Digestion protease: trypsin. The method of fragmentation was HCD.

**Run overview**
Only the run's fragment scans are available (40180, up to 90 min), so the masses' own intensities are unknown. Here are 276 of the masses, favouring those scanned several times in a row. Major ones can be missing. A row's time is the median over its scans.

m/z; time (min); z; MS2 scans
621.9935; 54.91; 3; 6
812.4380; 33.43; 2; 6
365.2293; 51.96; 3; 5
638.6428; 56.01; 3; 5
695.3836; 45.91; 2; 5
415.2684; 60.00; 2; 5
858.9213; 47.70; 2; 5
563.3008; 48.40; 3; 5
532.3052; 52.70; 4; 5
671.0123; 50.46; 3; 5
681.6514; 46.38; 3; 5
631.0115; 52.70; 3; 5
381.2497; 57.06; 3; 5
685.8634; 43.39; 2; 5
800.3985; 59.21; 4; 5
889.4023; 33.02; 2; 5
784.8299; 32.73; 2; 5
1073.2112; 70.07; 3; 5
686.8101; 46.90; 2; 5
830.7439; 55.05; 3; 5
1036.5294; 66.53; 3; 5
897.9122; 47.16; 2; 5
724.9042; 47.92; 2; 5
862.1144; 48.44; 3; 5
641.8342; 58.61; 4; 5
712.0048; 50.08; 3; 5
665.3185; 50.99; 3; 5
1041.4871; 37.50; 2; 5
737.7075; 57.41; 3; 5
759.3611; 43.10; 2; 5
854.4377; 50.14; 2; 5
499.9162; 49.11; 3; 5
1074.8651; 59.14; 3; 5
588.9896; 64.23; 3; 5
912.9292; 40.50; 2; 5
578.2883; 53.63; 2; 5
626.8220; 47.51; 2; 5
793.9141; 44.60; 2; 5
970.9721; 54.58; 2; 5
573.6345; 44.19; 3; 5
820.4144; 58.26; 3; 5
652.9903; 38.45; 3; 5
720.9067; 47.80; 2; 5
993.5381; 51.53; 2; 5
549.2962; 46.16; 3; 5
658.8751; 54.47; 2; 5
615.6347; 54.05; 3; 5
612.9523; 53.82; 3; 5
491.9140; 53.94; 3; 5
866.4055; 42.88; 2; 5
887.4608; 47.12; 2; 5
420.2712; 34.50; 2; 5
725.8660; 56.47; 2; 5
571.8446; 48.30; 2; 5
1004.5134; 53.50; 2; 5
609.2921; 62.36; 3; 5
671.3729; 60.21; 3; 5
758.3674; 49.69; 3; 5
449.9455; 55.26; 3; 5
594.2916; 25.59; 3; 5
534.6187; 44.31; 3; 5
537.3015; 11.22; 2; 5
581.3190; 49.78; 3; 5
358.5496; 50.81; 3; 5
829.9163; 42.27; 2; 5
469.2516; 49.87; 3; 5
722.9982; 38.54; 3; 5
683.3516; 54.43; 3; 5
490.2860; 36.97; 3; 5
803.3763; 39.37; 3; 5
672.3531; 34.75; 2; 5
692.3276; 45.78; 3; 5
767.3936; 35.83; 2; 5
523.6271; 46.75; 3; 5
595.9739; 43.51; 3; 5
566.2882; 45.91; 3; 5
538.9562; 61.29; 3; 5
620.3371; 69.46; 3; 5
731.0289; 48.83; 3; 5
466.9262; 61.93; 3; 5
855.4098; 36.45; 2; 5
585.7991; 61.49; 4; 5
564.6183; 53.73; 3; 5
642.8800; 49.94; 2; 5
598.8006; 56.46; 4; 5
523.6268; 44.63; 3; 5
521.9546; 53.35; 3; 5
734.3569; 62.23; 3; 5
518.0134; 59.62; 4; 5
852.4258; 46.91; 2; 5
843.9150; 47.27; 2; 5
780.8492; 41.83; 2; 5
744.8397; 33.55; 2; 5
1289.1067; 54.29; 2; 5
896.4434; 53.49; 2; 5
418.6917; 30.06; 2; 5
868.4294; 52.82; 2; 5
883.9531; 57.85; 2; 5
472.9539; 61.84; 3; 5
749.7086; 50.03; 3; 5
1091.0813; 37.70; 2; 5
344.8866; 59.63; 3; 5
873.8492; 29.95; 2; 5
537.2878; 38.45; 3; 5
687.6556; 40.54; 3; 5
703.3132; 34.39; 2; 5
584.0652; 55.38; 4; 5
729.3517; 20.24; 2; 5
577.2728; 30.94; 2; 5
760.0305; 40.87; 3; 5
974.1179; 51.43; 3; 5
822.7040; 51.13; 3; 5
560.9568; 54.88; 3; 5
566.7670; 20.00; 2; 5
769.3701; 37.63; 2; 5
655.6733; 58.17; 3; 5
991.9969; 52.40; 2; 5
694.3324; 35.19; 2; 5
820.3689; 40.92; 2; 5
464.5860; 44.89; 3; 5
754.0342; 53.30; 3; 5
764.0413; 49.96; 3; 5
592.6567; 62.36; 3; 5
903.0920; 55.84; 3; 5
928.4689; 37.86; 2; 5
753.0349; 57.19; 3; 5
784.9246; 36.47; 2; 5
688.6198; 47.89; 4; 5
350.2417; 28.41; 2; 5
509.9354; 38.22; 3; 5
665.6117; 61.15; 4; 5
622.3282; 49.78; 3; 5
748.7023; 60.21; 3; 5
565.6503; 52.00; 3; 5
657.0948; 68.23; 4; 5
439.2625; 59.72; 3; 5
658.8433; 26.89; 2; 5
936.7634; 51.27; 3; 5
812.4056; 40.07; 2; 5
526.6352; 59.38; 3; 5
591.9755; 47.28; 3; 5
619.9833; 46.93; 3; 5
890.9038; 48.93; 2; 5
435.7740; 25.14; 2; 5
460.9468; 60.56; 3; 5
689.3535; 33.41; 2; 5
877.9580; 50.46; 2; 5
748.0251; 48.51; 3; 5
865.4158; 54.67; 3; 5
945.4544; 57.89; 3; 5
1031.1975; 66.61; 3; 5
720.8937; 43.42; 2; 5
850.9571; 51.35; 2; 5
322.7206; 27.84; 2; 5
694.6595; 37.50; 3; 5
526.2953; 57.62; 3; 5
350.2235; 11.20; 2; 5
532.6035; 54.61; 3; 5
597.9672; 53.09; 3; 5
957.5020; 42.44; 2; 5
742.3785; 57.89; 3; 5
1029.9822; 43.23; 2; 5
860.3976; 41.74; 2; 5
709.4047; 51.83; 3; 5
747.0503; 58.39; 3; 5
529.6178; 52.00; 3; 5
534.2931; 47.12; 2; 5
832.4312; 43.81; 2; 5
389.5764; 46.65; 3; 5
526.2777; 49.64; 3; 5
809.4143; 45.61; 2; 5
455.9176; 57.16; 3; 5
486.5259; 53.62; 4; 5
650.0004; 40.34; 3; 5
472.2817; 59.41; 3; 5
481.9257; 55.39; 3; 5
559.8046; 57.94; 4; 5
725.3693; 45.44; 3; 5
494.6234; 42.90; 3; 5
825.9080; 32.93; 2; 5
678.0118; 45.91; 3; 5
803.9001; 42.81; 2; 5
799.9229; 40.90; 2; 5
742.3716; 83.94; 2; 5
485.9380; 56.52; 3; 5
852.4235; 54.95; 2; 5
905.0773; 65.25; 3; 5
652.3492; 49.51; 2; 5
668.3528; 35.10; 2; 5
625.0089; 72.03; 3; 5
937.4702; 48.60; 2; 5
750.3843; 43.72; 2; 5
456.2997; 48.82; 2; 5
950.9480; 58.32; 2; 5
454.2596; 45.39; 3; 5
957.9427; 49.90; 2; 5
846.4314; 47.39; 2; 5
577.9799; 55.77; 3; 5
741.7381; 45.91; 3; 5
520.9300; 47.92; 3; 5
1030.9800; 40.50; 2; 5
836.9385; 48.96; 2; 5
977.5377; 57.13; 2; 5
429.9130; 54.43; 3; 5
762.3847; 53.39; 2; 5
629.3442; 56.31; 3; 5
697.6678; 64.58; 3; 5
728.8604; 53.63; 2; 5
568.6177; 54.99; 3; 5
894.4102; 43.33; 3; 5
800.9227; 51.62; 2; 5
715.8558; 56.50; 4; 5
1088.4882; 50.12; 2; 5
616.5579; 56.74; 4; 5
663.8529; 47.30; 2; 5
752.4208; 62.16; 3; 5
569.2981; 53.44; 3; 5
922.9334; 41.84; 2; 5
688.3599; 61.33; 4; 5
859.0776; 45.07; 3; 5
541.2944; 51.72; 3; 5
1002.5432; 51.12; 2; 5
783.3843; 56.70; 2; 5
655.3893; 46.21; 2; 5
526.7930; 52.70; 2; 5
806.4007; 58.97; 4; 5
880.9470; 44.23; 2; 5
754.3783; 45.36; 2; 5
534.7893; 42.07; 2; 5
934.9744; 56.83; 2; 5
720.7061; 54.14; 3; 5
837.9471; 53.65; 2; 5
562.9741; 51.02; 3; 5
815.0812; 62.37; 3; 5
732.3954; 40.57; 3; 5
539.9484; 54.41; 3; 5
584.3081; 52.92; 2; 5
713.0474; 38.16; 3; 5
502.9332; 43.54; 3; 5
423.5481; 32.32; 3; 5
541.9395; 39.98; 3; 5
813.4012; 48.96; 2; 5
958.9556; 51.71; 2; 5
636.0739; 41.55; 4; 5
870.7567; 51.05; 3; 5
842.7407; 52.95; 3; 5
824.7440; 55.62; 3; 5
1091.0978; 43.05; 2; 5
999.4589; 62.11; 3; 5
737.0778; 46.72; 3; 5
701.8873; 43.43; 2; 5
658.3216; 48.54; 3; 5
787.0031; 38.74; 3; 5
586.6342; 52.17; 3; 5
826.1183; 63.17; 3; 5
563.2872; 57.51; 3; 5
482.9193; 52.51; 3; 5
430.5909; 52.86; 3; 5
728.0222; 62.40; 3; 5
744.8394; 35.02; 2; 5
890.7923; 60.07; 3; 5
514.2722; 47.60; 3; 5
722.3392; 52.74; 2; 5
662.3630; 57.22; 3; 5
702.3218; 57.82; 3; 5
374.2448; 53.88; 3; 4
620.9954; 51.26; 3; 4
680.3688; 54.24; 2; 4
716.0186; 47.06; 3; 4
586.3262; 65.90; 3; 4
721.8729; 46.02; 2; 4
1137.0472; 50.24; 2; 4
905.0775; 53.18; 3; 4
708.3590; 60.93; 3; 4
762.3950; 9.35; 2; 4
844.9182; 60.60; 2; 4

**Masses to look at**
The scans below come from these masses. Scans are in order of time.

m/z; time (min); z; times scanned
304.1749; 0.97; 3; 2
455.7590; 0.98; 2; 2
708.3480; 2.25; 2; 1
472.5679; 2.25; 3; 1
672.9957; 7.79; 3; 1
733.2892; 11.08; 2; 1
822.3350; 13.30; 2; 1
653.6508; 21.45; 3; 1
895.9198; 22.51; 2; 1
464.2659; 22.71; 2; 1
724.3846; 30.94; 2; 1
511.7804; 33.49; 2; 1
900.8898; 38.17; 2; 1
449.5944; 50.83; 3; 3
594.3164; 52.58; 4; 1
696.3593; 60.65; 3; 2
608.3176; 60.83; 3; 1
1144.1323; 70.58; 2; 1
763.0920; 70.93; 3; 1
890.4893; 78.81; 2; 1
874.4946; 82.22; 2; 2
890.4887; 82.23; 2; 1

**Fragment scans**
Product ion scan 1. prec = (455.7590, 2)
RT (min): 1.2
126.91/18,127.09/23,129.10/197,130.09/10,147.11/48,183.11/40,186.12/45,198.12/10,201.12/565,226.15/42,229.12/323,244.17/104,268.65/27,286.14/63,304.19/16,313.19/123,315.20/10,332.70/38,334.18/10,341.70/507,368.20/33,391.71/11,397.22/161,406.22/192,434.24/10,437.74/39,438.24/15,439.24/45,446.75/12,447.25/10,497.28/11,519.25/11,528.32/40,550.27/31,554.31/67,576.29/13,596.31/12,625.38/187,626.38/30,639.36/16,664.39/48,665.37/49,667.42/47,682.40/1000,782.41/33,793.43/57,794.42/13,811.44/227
Sequences that fit:
- VEGPGRAPK [confident, 99%]
Fragment annotation: 129.10 -> y1-H2O; 130.09 -> y1-NH3; 147.11 -> y1; 201.12 -> a2; 226.15 -> y2-H2O; 229.12 -> b2; 244.17 -> y2; 286.14 -> b3; 313.19 -> y6++; 315.20 -> y3; 334.18 -> b7++; 341.70 -> y7++; 368.20 -> internal GPGR; 397.22 -> y8-H2O++; 406.22 -> y8++; 446.75 -> precursor-H2O++; 447.25 -> precursor-NH3++; 528.32 -> y5; 596.31 -> b6; 625.38 -> y6; 665.37 -> y7-NH3; 682.40 -> y7; 793.43 -> y8-H2O; 794.42 -> y8-NH3; 811.44 -> y8

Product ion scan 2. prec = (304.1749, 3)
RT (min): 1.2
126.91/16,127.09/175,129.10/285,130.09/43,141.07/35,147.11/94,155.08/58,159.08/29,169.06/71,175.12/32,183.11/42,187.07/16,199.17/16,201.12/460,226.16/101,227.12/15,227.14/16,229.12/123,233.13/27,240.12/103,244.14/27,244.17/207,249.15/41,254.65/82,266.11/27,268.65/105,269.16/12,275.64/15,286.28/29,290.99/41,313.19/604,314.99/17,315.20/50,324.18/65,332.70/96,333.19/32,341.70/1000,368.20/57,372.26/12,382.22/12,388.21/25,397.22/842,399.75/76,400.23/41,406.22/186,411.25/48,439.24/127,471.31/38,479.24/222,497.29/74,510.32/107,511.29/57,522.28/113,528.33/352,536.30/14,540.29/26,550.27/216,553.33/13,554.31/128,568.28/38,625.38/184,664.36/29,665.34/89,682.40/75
The same neutral mass as scan 1, at another charge and at about the same time. Shared peaks include scan 1's y2, y3, y5, y6, y6++, y7, y7++ and y8++.
Sequences that fit:
- VEGPGRAPK [confident, 99%]
Fragment annotation: 127.09 -> internal GP-CO; 129.10 -> y1-H2O; 130.09 -> y1-NH3; 147.11 -> y1; 155.08 -> internal GP; 159.08 -> internal EG-CO; 169.06 -> internal EG-H2O; 187.07 -> internal EG; 201.12 -> a2; 226.16 -> y2-H2O; 227.14 -> y2-NH3; 229.12 -> b2; 244.17 -> y2; 313.19 -> y6++; 315.20 -> y3; 333.19 -> y7-NH3++; 341.70 -> y7++; 368.20 -> internal GPGR; 382.22 -> internal PGRA; 397.22 -> y8-H2O++; 406.22 -> y8++; 528.33 -> y5; 625.38 -> y6; 682.40 -> y7

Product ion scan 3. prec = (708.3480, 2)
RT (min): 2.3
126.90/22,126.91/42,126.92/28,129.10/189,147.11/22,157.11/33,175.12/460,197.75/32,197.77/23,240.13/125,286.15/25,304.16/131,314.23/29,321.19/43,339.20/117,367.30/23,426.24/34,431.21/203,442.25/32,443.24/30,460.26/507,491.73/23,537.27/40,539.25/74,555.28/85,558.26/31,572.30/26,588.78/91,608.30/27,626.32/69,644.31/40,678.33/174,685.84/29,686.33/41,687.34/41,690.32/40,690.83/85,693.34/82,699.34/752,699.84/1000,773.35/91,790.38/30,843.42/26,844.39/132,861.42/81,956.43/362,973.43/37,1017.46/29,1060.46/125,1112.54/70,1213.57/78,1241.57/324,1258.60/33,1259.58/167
Sequences that fit:
- [-17.0265]-QKVSEASQDRER [confident, 99%]
Fragment annotation: 157.11 -> y1-H2O; 175.12 -> y1; 240.13 -> b2; 286.15 -> y2-H2O; 304.16 -> y2; 321.19 -> b3-H2O; 339.20 -> b3; 426.24 -> b4; 431.21 -> y7++; 442.25 -> y3-H2O; 443.24 -> y3-NH3; 460.26 -> y3; 537.27 -> b5-H2O; 539.25 -> y9++; 555.28 -> b5; 558.26 -> y4-NH3; 588.78 -> y10++; 608.30 -> b6-H2O; 626.32 -> b6; 686.33 -> y5-NH3; 699.34 -> precursor-H2O++; 699.84 -> precursor-NH3++; 773.35 -> y6-NH3; 790.38 -> y6; 844.39 -> y7-NH3; 861.42 -> y7; 956.43 -> b9; 973.43 -> y8-NH3; 1060.46 -> y9-NH3; 1112.54 -> b10; 1213.57 -> a11; 1241.57 -> b11

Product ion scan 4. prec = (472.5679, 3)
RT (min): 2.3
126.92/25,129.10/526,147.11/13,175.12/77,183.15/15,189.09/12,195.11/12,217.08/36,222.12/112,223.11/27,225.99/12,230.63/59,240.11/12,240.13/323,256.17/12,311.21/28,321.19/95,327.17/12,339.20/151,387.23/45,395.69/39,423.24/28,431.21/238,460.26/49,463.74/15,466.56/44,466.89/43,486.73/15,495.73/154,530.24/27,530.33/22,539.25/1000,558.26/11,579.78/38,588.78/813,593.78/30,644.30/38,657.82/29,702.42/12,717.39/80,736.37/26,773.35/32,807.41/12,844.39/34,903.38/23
The same neutral mass as scan 3, at another charge and at about the same time. The peaks in common include scan 3's b2, b3, y1, y3, y7++, y9++ and y10++.
Sequences that fit:
- [-17.0265]-QKVSEASQDRER [confident, 99%]
Fragment annotation: 175.12 -> y1; 189.09 -> internal SE-CO; 217.08 -> internal SE; 222.12 -> b2-H2O; 223.11 -> b2-NH3; 230.63 -> y3++; 240.13 -> b2; 311.21 -> a3; 321.19 -> b3-H2O; 339.20 -> b3; 395.69 -> y6++; 431.21 -> y7++; 460.26 -> y3; 466.56 -> precursor-H2O+++; 466.89 -> precursor-NH3+++; 486.73 -> y8-H2O++; 495.73 -> y8++; 530.24 -> y9-H2O++; 539.25 -> y9++; 558.26 -> y4-NH3; 579.78 -> y10-H2O++; 588.78 -> y10++; 773.35 -> y6-NH3; 844.39 -> y7-NH3

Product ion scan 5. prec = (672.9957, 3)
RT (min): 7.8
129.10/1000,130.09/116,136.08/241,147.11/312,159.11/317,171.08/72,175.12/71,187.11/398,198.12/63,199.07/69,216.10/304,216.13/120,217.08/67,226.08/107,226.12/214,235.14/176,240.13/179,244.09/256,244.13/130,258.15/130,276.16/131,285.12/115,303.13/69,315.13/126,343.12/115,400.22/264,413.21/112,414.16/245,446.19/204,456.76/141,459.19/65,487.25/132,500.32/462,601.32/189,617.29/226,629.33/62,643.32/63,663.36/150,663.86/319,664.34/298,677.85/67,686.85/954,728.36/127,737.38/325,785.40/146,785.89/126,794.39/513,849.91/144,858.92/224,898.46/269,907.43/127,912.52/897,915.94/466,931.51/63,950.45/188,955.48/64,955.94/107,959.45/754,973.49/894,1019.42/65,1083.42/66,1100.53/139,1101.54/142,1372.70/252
Sequences that fit:
- VSNENTPSSKPSTSPVEEK [confident, 99%]
Fragment annotation: 129.10 -> y1-H2O; 130.09 -> y1-NH3; 147.11 -> y1; 159.11 -> a2; 187.11 -> b2; 198.12 -> internal SK-H2O; 216.10 -> internal NT; 216.13 -> internal SK; 226.08 -> internal NE-H2O; 244.09 -> internal NE; 258.15 -> y2-H2O; 276.16 -> y2; 400.22 -> internal PSSK; 413.21 -> internal SPVE; 459.19 -> internal NENT; 487.25 -> y9++; 601.32 -> y5; 629.33 -> y12-H2O++; 677.85 -> y13-H2O++; 686.85 -> y13++; 728.36 -> y14-H2O++; 737.38 -> y14++; 785.40 -> y15-H2O++; 785.89 -> y15-NH3++; 794.39 -> y15++; 849.91 -> y16-H2O++; 858.92 -> y16++; 907.43 -> y17-NH3++; 915.94 -> y17++; 950.45 -> y18-H2O++; 955.48 -> y9-H2O; 959.45 -> y18++; 973.49 -> y9; 1372.70 -> y13

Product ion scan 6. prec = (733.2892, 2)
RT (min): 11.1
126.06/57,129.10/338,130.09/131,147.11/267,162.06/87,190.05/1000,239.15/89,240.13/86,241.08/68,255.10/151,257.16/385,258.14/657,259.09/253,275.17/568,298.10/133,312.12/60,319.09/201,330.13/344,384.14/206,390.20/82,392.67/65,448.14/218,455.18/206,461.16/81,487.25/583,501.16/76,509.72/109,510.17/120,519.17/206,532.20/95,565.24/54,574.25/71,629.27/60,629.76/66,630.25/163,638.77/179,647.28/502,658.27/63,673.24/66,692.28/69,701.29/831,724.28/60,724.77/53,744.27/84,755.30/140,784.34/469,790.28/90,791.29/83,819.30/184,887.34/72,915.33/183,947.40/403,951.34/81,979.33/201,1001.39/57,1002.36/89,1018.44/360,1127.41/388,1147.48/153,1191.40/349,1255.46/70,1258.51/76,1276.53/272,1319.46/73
Sequences that fit:
- [+42.0106]-M[+15.9949]EEAYHC[+57.0215]PDQK [confident, 99%]
Fragment annotation: 129.10 -> y1-H2O; 130.09 -> y1-NH3; 147.11 -> y1; 162.06 -> a1; 190.05 -> b1; 241.08 -> internal EE-H2O; 255.10 -> b2-CH4SO; 257.16 -> y2-H2O; 258.14 -> y2-NH3; 259.09 -> internal EE; 275.17 -> y2; 298.10 -> internal HC[+57.0215]; 312.12 -> internal EEA-H2O; 319.09 -> b2; 330.13 -> internal EEA; 384.14 -> b3-CH4SO; 390.20 -> y3; 392.67 -> y6++; 448.14 -> b3; 455.18 -> b4-CH4SO; 461.16 -> internal YHC[+57.0215]; 487.25 -> y4; 501.16 -> b4-H2O; 509.72 -> y8++; 519.17 -> b4; 532.20 -> internal AYHC[+57.0215]; 565.24 -> y9-H2O++; 574.25 -> y9++; 629.27 -> y5-H2O; 629.76 -> y10-H2O++; 630.25 -> y5-NH3; 638.77 -> y10++; 647.28 -> y5; 701.29 -> precursor-CH4SO++; 724.28 -> precursor-H2O++; 724.77 -> precursor-NH3++; 755.30 -> b6-CH4SO; 784.34 -> y6; 819.30 -> b6; 915.33 -> b7-CH4SO; 947.40 -> y7; 951.34 -> a7; 979.33 -> b7; 1018.44 -> y8; 1127.41 -> b9-CH4SO; 1147.48 -> y9; 1191.40 -> b9; 1255.46 -> b10-CH4SO; 1258.51 -> y10-H2O; 1276.53 -> y10; 1319.46 -> b10

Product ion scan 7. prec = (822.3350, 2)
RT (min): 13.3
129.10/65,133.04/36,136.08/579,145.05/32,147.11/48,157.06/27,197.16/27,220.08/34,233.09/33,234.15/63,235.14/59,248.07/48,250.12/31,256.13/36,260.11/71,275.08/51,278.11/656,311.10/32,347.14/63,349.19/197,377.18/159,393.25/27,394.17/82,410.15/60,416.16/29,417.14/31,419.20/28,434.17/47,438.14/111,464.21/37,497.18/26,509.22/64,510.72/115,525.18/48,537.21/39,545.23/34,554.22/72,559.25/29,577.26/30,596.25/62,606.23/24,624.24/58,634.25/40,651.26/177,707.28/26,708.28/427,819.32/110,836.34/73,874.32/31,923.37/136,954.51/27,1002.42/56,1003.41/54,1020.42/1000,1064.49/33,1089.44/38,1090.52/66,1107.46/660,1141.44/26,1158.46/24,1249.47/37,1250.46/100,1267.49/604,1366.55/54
Sequences that fit:
- GGYVC[+57.0215]SPSQGPC[+57.0215]C[+57.0215]SK [confident, 99%]
Fragment annotation: 129.10 -> y1-H2O; 133.04 -> Imm-C(cam); 136.08 -> Imm-Y; 147.11 -> y1; 220.08 -> internal C[+57.0215]S-CO; 234.15 -> y2; 248.07 -> internal C[+57.0215]S; 250.12 -> a3; 260.11 -> internal VC[+57.0215]; 278.11 -> b3; 347.14 -> internal VC[+57.0215]S; 349.19 -> a4; 377.18 -> b4; 394.17 -> y3; 509.22 -> a5; 510.72 -> y9++; 537.21 -> b5; 545.23 -> y10-H2O++; 596.25 -> a6; 606.23 -> b6-H2O; 624.24 -> b6; 634.25 -> y11++; 651.26 -> y5; 708.28 -> y6; 819.32 -> y7-NH3; 836.34 -> y7; 923.37 -> y8; 1002.42 -> y9-H2O; 1020.42 -> y9; 1089.44 -> y10-H2O; 1107.46 -> y10; 1249.47 -> y11-H2O; 1250.46 -> y11-NH3; 1267.49 -> y11; 1366.55 -> y12

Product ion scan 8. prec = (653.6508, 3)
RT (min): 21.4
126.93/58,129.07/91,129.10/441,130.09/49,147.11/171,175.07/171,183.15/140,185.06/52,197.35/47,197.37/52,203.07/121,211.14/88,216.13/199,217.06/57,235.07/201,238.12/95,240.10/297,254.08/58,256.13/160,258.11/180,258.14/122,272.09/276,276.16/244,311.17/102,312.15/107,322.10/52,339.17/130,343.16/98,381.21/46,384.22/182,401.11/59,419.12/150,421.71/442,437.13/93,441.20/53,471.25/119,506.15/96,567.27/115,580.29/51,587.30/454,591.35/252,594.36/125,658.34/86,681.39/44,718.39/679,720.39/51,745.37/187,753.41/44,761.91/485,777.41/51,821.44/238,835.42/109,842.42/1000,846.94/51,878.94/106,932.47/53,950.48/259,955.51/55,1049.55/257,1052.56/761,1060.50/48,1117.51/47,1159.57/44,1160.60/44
Sequences that fit:
- DSSM[+15.9949]SPASKPLPSAPVDEK [confident, 99%]
Fragment annotation: 129.10 -> y1-H2O; 130.09 -> y1-NH3; 147.11 -> y1; 175.07 -> a2; 183.15 -> internal PL-CO; 185.06 -> b2-H2O; 203.07 -> b2; 211.14 -> internal PL; 216.13 -> internal SK; 217.06 -> internal SM[+15.9949]-H2O; 235.07 -> internal SM[+15.9949]; 238.12 -> internal SPA-H2O; 256.13 -> internal SPA; 258.14 -> y2-H2O; 272.09 -> b3-H2O; 276.16 -> y2; 312.15 -> internal PVD; 322.10 -> internal SSM[+15.9949]; 343.16 -> internal SPAS; 384.22 -> internal PASK; 419.12 -> b4-H2O; 421.71 -> y8++; 437.13 -> b4; 441.20 -> internal PVDE; 506.15 -> b5-H2O; 567.27 -> internal PSAPVD; 587.30 -> y5; 594.36 -> internal PASKPL; 658.34 -> y6; 718.39 -> y14++; 745.37 -> y7; 761.91 -> y15++; 835.42 -> y16++; 842.42 -> y8; 846.94 -> y17-CH4SO++; 878.94 -> y17++; 955.51 -> y9; 1052.56 -> y10; 1117.51 -> b11
Likely co-fragmented peptide: EQVETEPIYAK (2+, m/z 653.83): 258.11 -> b2; 381.21 -> y3; 591.35 -> y5; 720.39 -> y6; 821.44 -> y7; 950.48 -> y8; 1049.55 -> y9

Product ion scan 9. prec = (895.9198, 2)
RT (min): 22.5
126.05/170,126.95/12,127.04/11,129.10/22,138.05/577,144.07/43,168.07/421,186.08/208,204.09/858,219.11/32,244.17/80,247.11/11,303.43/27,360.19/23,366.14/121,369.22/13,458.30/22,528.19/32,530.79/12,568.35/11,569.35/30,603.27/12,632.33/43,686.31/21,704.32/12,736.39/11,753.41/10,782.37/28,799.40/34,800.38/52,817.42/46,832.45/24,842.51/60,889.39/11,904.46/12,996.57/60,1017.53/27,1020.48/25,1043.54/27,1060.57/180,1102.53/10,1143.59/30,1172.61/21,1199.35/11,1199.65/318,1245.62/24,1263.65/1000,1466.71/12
Sequences that fit:
- M[+15.9949]VLN[+730.2644]ETLPK [fairly confident, 90%]
Fragment annotation: 129.10 -> y1-H2O; 138.05 -> ox HexNAc fragment; 144.07 -> ox HexNAc fragment; 168.07 -> ox HexNAc-2H2O; 186.08 -> ox HexNAc-H2O; 204.09 -> ox HexNAc; 219.11 -> a2; 244.17 -> y2; 247.11 -> b2; 360.19 -> b3; 366.14 -> ox HexHexNAc; 458.30 -> y4; 528.19 -> ox Hex2HexNAc; 530.79 -> Y0++; 603.27 -> b5; 632.33 -> Y1++; 686.31 -> b6-H2O; 704.32 -> b6; 753.41 -> b7-CH4SO; 799.40 -> b7-H2O; 800.38 -> b7-NH3; 817.42 -> b7; 1060.57 -> Y0; 1263.65 -> Y1; 1466.71 -> Y2

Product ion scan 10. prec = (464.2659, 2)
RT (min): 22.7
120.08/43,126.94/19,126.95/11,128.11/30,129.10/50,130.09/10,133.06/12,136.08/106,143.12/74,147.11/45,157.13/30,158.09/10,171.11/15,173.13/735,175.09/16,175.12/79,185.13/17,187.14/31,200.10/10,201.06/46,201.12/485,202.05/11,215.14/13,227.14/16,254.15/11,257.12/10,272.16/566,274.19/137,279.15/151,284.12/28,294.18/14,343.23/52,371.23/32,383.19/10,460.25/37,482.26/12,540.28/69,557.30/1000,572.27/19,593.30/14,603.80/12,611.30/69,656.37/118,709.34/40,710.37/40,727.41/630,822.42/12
Sequences that fit:
- SIAVPGEVR [fairly confident, 95%]
Fragment annotation: 143.12 -> internal AV-CO; 157.13 -> internal IA-CO; 158.09 -> y1-NH3; 171.11 -> internal AV; 173.13 -> a2; 175.12 -> y1; 185.13 -> internal IA; 201.12 -> b2; 254.15 -> b3-H2O; 272.16 -> b3; 274.19 -> y2; 279.15 -> y5++; 284.12 -> internal PGE; 343.23 -> a4; 371.23 -> b4; 383.19 -> internal VPGE; 460.25 -> y4; 540.28 -> y5-NH3; 557.30 -> y5; 656.37 -> y6; 727.41 -> y7

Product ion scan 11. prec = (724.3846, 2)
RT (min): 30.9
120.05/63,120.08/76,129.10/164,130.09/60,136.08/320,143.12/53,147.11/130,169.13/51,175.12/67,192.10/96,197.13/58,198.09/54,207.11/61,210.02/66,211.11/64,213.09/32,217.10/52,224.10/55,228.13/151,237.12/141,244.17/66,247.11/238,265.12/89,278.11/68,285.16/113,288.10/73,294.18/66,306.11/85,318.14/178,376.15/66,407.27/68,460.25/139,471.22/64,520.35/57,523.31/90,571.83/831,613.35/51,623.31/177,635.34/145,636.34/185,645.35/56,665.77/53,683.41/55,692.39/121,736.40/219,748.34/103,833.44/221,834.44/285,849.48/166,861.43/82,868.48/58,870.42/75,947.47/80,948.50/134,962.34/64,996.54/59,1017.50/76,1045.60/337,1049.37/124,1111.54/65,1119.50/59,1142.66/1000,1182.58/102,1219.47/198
Sequences that fit:
- ASM[+15.9949]PPVILYGQQK [confident, 99%]
Fragment annotation: 129.10 -> y1-H2O; 130.09 -> y1-NH3; 136.08 -> Imm-Y; 147.11 -> y1; 169.13 -> internal PV-CO; 197.13 -> internal PV; 278.11 -> a3; 288.10 -> b3-H2O; 294.18 -> internal PPV; 306.11 -> b3; 407.27 -> internal PPVI; 460.25 -> y4; 520.35 -> internal PPVIL; 523.31 -> y9++; 571.83 -> y10++; 613.35 -> y11-CH4SO++; 623.31 -> y5; 645.35 -> y11++; 683.41 -> internal PPVILY; 692.39 -> precursor-CH4SO++; 736.40 -> y6; 849.48 -> y7; 1045.60 -> y9; 1142.66 -> y10

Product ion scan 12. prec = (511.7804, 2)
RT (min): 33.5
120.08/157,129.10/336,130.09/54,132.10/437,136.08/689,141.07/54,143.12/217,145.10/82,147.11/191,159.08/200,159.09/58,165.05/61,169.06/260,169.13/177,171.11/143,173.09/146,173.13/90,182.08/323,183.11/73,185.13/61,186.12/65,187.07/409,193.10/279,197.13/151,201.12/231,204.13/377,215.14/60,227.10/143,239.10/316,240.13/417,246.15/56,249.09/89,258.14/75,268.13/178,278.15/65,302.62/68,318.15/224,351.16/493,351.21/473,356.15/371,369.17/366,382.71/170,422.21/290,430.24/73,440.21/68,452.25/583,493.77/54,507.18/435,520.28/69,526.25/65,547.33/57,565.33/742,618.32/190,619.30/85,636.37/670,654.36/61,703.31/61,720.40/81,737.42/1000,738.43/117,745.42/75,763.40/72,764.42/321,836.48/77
Sequences that fit:
- EGVTALTFGK [confident, 99%]
Fragment annotation: 120.08 -> Imm-F; 129.10 -> y1-H2O; 130.09 -> y1-NH3; 145.10 -> internal TA-CO; 147.11 -> y1; 159.08 -> a2; 169.06 -> b2-H2O; 173.09 -> internal TA; 173.13 -> internal VT-CO; 183.11 -> internal VT-H2O; 185.13 -> internal AL; 186.12 -> y2-H2O; 187.07 -> b2; 197.13 -> internal LT-H2O; 201.12 -> internal VT; 204.13 -> y2; 215.14 -> internal LT; 258.14 -> a3; 268.13 -> b3-H2O; 369.17 -> b4-H2O; 440.21 -> b5-H2O; 452.25 -> y4; 547.33 -> y5-H2O; 565.33 -> y5; 636.37 -> y6; 737.42 -> y7

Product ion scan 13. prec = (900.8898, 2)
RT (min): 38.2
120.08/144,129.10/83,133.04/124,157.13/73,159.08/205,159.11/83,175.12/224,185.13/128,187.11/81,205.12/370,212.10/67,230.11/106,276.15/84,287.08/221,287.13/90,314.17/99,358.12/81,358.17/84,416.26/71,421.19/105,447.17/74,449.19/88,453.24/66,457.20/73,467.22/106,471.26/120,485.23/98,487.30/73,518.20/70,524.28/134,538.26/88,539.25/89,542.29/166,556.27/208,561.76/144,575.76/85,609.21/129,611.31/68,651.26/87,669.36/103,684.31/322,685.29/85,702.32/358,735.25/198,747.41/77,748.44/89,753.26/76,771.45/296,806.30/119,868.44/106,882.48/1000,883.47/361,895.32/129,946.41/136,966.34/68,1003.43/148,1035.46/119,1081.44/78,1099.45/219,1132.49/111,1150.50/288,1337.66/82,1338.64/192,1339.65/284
Sequences that fit:
- LAGTQAC[+57.0215]PM[+15.9949]GFC[+57.0215]GSAASV [confident, 99%]
Fragment annotation: 120.08 -> Imm-F; 133.04 -> Imm-C(cam); 157.13 -> a2; 185.13 -> b2; 187.11 -> y2-H2O; 205.12 -> y2; 212.10 -> internal AGT-H2O; 230.11 -> internal AGT; 276.15 -> y3; 287.13 -> internal GTQ; 358.17 -> internal AGTQ; 449.19 -> internal PM[+15.9949]GF; 453.24 -> b5-H2O; 471.26 -> b5; 524.28 -> b6-H2O; 542.29 -> b6; 684.31 -> b7-H2O; 685.29 -> b7-NH3; 702.32 -> b7; 946.41 -> b9; 1003.43 -> b10; 1035.46 -> y11-CH4SO; 1081.44 -> y11-H2O; 1099.45 -> y11; 1132.49 -> b11-H2O; 1150.50 -> b11

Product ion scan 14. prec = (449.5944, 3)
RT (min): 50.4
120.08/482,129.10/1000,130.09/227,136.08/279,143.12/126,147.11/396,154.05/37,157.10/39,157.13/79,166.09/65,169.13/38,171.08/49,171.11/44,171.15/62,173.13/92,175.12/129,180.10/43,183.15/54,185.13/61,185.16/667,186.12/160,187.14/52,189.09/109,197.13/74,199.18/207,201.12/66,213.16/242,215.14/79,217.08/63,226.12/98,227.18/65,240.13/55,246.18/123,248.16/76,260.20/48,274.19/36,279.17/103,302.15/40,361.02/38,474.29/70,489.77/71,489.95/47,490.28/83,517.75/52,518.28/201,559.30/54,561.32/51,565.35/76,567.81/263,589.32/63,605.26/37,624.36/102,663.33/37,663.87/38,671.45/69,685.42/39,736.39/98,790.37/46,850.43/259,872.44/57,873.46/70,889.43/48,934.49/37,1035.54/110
Sequences that fit:
- VLVGKNFDEVVK [confident, 99%]
Fragment annotation: 120.08 -> Imm-F; 129.10 -> y1-H2O; 130.09 -> y1-NH3; 147.11 -> y1; 157.10 -> internal VG; 173.13 -> y3++; 185.16 -> a2; 186.12 -> internal GK; 213.16 -> b2; 246.18 -> y2; 474.29 -> y4; 489.77 -> y8++; 518.28 -> y9++; 559.30 -> y10-NH3++; 567.81 -> y10++; 589.32 -> y5; 624.36 -> y11++; 736.39 -> y6; 850.43 -> y7; 1035.54 -> y9

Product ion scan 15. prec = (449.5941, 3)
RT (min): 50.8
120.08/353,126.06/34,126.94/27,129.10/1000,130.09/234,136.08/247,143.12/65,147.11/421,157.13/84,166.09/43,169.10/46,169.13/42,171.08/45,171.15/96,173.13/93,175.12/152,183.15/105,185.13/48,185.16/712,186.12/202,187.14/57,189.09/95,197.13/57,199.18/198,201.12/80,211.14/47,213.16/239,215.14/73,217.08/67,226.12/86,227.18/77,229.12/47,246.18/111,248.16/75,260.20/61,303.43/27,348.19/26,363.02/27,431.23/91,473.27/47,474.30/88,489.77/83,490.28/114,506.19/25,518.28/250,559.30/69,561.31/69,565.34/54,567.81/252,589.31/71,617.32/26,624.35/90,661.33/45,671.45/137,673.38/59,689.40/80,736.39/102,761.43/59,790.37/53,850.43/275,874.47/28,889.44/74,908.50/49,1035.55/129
The same precursor as scan 14 and at about the same time. Recurring here: that scan's y5, y6, y7, y8++, y9, y9++, y10++ and y11++.
Sequences that fit:
- VLVGKNFDEVVK [confident, 99%]
Fragment annotation: 120.08 -> Imm-F; 129.10 -> y1-H2O; 130.09 -> y1-NH3; 147.11 -> y1; 173.13 -> y3++; 185.16 -> a2; 186.12 -> internal GK; 201.12 -> internal EV-CO; 213.16 -> b2; 229.12 -> internal EV; 246.18 -> y2; 474.30 -> y4; 489.77 -> y8++; 506.19 -> internal NFDE; 518.28 -> y9++; 559.30 -> y10-NH3++; 567.81 -> y10++; 589.31 -> y5; 624.35 -> y11++; 736.39 -> y6; 850.43 -> y7; 1035.55 -> y9

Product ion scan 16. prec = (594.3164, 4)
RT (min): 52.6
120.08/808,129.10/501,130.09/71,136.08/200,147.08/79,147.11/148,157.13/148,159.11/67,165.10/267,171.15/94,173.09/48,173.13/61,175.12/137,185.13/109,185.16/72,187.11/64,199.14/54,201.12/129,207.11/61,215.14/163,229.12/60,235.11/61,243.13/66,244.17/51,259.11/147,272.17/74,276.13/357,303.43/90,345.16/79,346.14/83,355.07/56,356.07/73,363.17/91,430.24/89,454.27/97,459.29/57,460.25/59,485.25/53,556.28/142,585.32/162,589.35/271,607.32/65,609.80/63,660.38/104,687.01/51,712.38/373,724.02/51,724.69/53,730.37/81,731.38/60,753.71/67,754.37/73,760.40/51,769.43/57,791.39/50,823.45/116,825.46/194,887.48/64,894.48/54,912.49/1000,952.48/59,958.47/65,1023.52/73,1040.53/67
Sequences that fit: unassigned

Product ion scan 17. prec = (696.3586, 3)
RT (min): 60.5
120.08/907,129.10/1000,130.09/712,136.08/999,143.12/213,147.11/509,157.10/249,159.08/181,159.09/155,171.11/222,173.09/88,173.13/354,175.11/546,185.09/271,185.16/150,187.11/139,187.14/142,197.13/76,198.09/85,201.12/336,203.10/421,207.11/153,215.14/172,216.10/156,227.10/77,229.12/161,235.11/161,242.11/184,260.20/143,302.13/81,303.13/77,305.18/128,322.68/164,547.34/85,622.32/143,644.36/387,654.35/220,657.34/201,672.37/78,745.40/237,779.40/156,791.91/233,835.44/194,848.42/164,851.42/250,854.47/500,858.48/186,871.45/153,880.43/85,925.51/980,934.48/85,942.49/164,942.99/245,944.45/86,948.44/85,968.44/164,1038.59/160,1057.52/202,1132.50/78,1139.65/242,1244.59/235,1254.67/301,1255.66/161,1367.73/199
Sequences that fit:
- TTGSASSQLDTIASLEQHLK [confident, 99%]
Fragment annotation: 129.10 -> y1-H2O; 130.09 -> y1-NH3; 147.11 -> y1; 175.11 -> a2; 185.09 -> b2-H2O; 198.09 -> internal GSA-H2O; 203.10 -> b2; 216.10 -> internal GSA; 242.11 -> b3-H2O; 260.20 -> y2; 303.13 -> internal SSQ; 654.35 -> y5; 791.91 -> y14++; 835.44 -> y15++; 854.47 -> y7; 925.51 -> y8; 934.48 -> y18-NH3++; 942.99 -> y18++; 1038.59 -> y9; 1139.65 -> y10; 1254.67 -> y11; 1367.73 -> y12

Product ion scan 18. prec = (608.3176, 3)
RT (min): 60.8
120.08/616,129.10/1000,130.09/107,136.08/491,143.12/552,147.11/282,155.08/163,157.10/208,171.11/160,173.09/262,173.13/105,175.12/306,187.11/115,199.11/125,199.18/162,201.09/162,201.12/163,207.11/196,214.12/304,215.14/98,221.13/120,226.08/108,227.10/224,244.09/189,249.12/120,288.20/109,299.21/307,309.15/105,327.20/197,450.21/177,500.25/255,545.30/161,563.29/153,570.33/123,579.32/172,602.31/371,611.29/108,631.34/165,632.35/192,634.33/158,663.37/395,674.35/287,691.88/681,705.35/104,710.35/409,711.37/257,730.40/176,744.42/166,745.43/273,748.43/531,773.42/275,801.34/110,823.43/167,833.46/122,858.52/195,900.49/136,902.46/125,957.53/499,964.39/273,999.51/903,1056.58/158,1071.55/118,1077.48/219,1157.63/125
Sequences that fit:
- TKFSM[+15.9949]VIPEVEEQLR via the M+1 peak [confident, 99%]
Fragment annotation: 120.08 -> Imm-F; 175.12 -> y1; 288.20 -> y2; 500.25 -> y8++; 545.30 -> y4; 602.31 -> precursor-NH3+++; 611.29 -> b5; 674.35 -> y5; 710.35 -> b6; 773.42 -> y6; 823.43 -> b7; 902.46 -> y7; 999.51 -> y8

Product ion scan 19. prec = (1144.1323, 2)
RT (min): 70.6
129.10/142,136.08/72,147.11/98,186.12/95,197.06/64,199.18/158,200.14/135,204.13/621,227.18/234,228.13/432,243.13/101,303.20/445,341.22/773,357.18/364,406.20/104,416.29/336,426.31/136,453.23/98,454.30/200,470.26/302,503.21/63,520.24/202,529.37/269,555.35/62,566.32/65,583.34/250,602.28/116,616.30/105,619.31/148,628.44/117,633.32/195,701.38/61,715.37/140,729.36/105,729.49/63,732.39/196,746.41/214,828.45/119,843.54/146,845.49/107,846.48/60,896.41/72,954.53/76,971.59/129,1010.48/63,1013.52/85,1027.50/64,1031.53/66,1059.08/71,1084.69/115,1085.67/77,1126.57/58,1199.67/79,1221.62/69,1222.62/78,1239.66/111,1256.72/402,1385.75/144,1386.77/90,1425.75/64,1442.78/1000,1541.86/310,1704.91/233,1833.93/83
Sequences that fit:
- IINLEYVGEGDIQNTVLLVGK [confident, 99%]
Fragment annotation: 129.10 -> y1-H2O; 136.08 -> Imm-Y; 147.11 -> y1; 186.12 -> y2-H2O; 199.18 -> a2; 200.14 -> internal IN-CO; 204.13 -> y2; 227.18 -> b2; 228.13 -> internal IN; 243.13 -> internal LE; 303.20 -> y3; 341.22 -> b3; 357.18 -> internal NLE; 406.20 -> internal LEY; 416.29 -> y4; 426.31 -> a4; 454.30 -> b4; 470.26 -> internal INLE; 520.24 -> internal NLEY; 529.37 -> y5; 555.35 -> a5; 566.32 -> b5-NH3; 583.34 -> b5; 628.44 -> y6; 729.49 -> y7; 746.41 -> b6; 828.45 -> b7-NH3; 843.54 -> y8; 971.59 -> y9; 1013.52 -> b9-H2O; 1031.53 -> b9; 1256.72 -> y12; 1385.75 -> y13; 1425.75 -> y14-NH3; 1442.78 -> y14; 1541.86 -> y15; 1704.91 -> y16

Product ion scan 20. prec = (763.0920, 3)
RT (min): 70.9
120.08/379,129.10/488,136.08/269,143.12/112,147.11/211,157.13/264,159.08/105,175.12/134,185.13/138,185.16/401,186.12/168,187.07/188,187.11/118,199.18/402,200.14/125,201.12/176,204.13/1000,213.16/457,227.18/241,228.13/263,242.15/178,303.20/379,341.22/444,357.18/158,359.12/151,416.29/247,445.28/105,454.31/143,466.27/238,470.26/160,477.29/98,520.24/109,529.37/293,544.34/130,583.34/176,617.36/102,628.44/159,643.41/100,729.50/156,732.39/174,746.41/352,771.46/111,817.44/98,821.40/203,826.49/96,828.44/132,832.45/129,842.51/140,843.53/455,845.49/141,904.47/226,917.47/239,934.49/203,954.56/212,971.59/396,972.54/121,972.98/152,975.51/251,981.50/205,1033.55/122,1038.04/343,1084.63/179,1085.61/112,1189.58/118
Same neutral mass as scan 19, at another charge and at about the same time. Shared peaks include that scan's y1, y2, y3, y4, y5, y6, y8 and y9.
Sequences that fit:
- IINLEYVGEGDIQNTVLLVGK [confident, 99%]
Fragment annotation: 129.10 -> y1-H2O; 136.08 -> Imm-Y; 147.11 -> y1; 159.08 -> internal GE-CO; 186.12 -> y2-H2O; 187.07 -> internal GE; 187.11 -> y2-NH3; 199.18 -> a2; 200.14 -> internal IN-CO; 201.12 -> internal TV; 204.13 -> y2; 227.18 -> b2; 228.13 -> internal IN; 242.15 -> internal IQ; 303.20 -> y3; 341.22 -> b3; 357.18 -> internal NLE; 359.12 -> internal GEGD; 416.29 -> y4; 454.31 -> b4; 470.26 -> internal INLE; 477.29 -> y9-H2O++; 520.24 -> internal NLEY; 529.37 -> y5; 583.34 -> b5; 628.44 -> y6; 746.41 -> b6; 826.49 -> y8-NH3; 828.44 -> b7-NH3; 843.53 -> y8; 845.49 -> b7; 954.56 -> y9-NH3; 971.59 -> y9
Likely co-fragmented peptide: VLIQSDELAKDVASAESLLER (3+, m/z 762.74): 175.12 -> y1; 213.16 -> b2; 617.36 -> y5; 817.44 -> y7; 904.47 -> y8; 975.51 -> y9

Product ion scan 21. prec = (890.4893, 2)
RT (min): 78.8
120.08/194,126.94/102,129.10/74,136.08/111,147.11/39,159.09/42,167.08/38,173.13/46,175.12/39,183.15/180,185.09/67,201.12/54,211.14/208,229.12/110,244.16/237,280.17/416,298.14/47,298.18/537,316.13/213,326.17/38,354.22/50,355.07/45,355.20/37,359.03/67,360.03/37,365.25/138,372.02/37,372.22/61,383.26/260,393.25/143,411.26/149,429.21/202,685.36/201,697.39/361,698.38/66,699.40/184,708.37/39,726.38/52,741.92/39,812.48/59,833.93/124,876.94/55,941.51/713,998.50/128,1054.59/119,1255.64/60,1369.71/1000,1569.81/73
Sequences that fit:
- LPSLPW[+31.9898]LPFPLDQPK [fairly confident, 90%]
Fragment annotation: 120.08 -> Imm-F; 129.10 -> y1-H2O; 147.11 -> y1; 159.09 -> Imm-W; 167.08 -> internal PS-H2O; 173.13 -> internal SL-CO; 183.15 -> a2; 185.09 -> internal PS; 201.12 -> internal SL; 211.14 -> b2; 229.12 -> internal LD; 244.16 -> y2; 280.17 -> b3-H2O; 298.18 -> b3; 326.17 -> internal PLD; 354.22 -> y3-H2O; 355.20 -> y3-NH3; 372.22 -> y3; 383.26 -> a4; 393.25 -> b4-H2O; 411.26 -> b4; 429.21 -> internal LPW[+31.9898]; 685.36 -> y11++; 697.39 -> y6; 698.38 -> a6; 708.37 -> b6-H2O; 726.38 -> b6; 941.51 -> y8; 1054.59 -> y9; 1255.64 -> y10-NH3; 1369.71 -> y11

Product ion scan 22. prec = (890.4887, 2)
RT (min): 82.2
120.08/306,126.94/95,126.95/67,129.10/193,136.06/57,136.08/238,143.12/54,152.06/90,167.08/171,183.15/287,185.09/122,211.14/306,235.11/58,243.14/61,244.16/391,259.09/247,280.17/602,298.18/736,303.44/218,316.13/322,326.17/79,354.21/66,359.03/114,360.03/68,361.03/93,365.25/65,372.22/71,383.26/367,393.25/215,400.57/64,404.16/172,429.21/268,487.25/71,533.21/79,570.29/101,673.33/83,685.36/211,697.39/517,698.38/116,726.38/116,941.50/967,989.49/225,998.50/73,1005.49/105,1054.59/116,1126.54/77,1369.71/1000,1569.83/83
Same precursor as scan 21, but 3 min later. Recurring here: that scan's b6, y2, y3, y6, y8, y9, y11 and y11++.
Sequences that fit:
- LPSLPW[+31.9898]LPFPLDQPK [fairly confident, 90%]
Fragment annotation: 120.08 -> Imm-F; 129.10 -> y1-H2O; 167.08 -> internal PS-H2O; 183.15 -> a2; 185.09 -> internal PS; 211.14 -> b2; 244.16 -> y2; 280.17 -> b3-H2O; 298.18 -> b3; 316.13 -> internal PW[+31.9898]; 326.17 -> internal PLD; 354.21 -> y3-H2O; 372.22 -> y3; 393.25 -> b4-H2O; 429.21 -> internal LPW[+31.9898]; 487.25 -> y4; 570.29 -> internal PFPLD; 673.33 -> internal PW[+31.9898]LPF; 685.36 -> y11++; 697.39 -> y6; 726.38 -> b6; 941.50 -> y8; 1054.59 -> y9; 1369.71 -> y11; 1569.83 -> y13

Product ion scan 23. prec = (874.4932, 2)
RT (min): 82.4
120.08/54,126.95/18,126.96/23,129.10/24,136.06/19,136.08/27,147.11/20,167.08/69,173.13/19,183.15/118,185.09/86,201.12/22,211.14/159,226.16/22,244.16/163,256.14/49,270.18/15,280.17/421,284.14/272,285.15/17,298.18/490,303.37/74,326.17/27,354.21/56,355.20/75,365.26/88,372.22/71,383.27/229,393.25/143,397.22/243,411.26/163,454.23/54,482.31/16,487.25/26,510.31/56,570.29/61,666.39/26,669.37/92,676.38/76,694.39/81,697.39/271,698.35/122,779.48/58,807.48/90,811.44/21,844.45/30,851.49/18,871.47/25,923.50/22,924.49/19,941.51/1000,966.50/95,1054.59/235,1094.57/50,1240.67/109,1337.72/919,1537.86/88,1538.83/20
Relative to scan 22, this peptide measures about 31.99 Da lighter. The peaks in common include scan 22's b2, b3, y2, y3, y4, y6, y8 and y9. Moved by the same mass, divided by the ion's charge: scan 22's b6 to 694.39, y11 to 1337.72, y11++ to 669.37, y13 to 1537.86.
Sequences that fit:
- LPSLPWLPFPLDQPK [confident, 99%]
Fragment annotation: 120.08 -> Imm-F; 129.10 -> y1-H2O; 147.11 -> y1; 167.08 -> internal PS-H2O; 173.13 -> internal SL-CO; 183.15 -> a2; 185.09 -> internal PS; 201.12 -> internal SL; 211.14 -> b2; 226.16 -> y2-H2O; 244.16 -> y2; 256.14 -> internal PW-CO; 270.18 -> a3; 280.17 -> b3-H2O; 284.14 -> internal PW; 298.18 -> b3; 326.17 -> internal PLD; 354.21 -> y3-H2O; 355.20 -> y3-NH3; 372.22 -> y3; 383.27 -> a4; 393.25 -> b4-H2O; 397.22 -> internal LPW; 411.26 -> b4; 454.23 -> internal PLDQ; 487.25 -> y4; 510.31 -> internal LPWL; 570.29 -> internal PFPLD; 669.37 -> y11++; 676.38 -> b6-H2O; 694.39 -> b6; 697.39 -> y6; 698.35 -> internal PFPLDQ; 779.48 -> a7; 807.48 -> b7; 844.45 -> y7; 923.50 -> y8-H2O; 924.49 -> y8-NH3; 941.51 -> y8; 1054.59 -> y9; 1240.67 -> y10; 1337.72 -> y11; 1537.86 -> y13

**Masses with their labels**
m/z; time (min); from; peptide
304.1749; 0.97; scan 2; VEGPGRAPK
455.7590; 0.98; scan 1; VEGPGRAPK
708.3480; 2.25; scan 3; [-17.0265]-QKVSEASQDRER
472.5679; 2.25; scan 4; [-17.0265]-QKVSEASQDRER
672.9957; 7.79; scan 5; VSNENTPSSKPSTSPVEEK
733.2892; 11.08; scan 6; [+42.0106]-M[+15.9949]EEAYHC[+57.0215]PDQK
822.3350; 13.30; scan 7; GGYVC[+57.0215]SPSQGPC[+57.0215]C[+57.0215]SK
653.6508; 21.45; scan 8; DSSM[+15.9949]SPASKPLPSAPVDEK
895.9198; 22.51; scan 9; M[+15.9949]VLN[+730.2644]ETLPK
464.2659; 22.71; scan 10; SIAVPGEVR
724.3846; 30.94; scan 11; ASM[+15.9949]PPVILYGQQK
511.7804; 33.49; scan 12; EGVTALTFGK
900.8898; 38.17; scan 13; LAGTQAC[+57.0215]PM[+15.9949]GFC[+57.0215]GSAASV
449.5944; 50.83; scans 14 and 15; VLVGKNFDEVVK
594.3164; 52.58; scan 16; unknown
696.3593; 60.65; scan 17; TTGSASSQLDTIASLEQHLK
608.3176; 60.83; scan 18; TKFSM[+15.9949]VIPEVEEQLR via the M+1 peak
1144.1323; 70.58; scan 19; IINLEYVGEGDIQNTVLLVGK
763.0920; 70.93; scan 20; IINLEYVGEGDIQNTVLLVGK
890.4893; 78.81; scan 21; LPSLPW[+31.9898]LPFPLDQPK
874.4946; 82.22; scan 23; LPSLPWLPFPLDQPK
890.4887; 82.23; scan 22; LPSLPW[+31.9898]LPFPLDQPK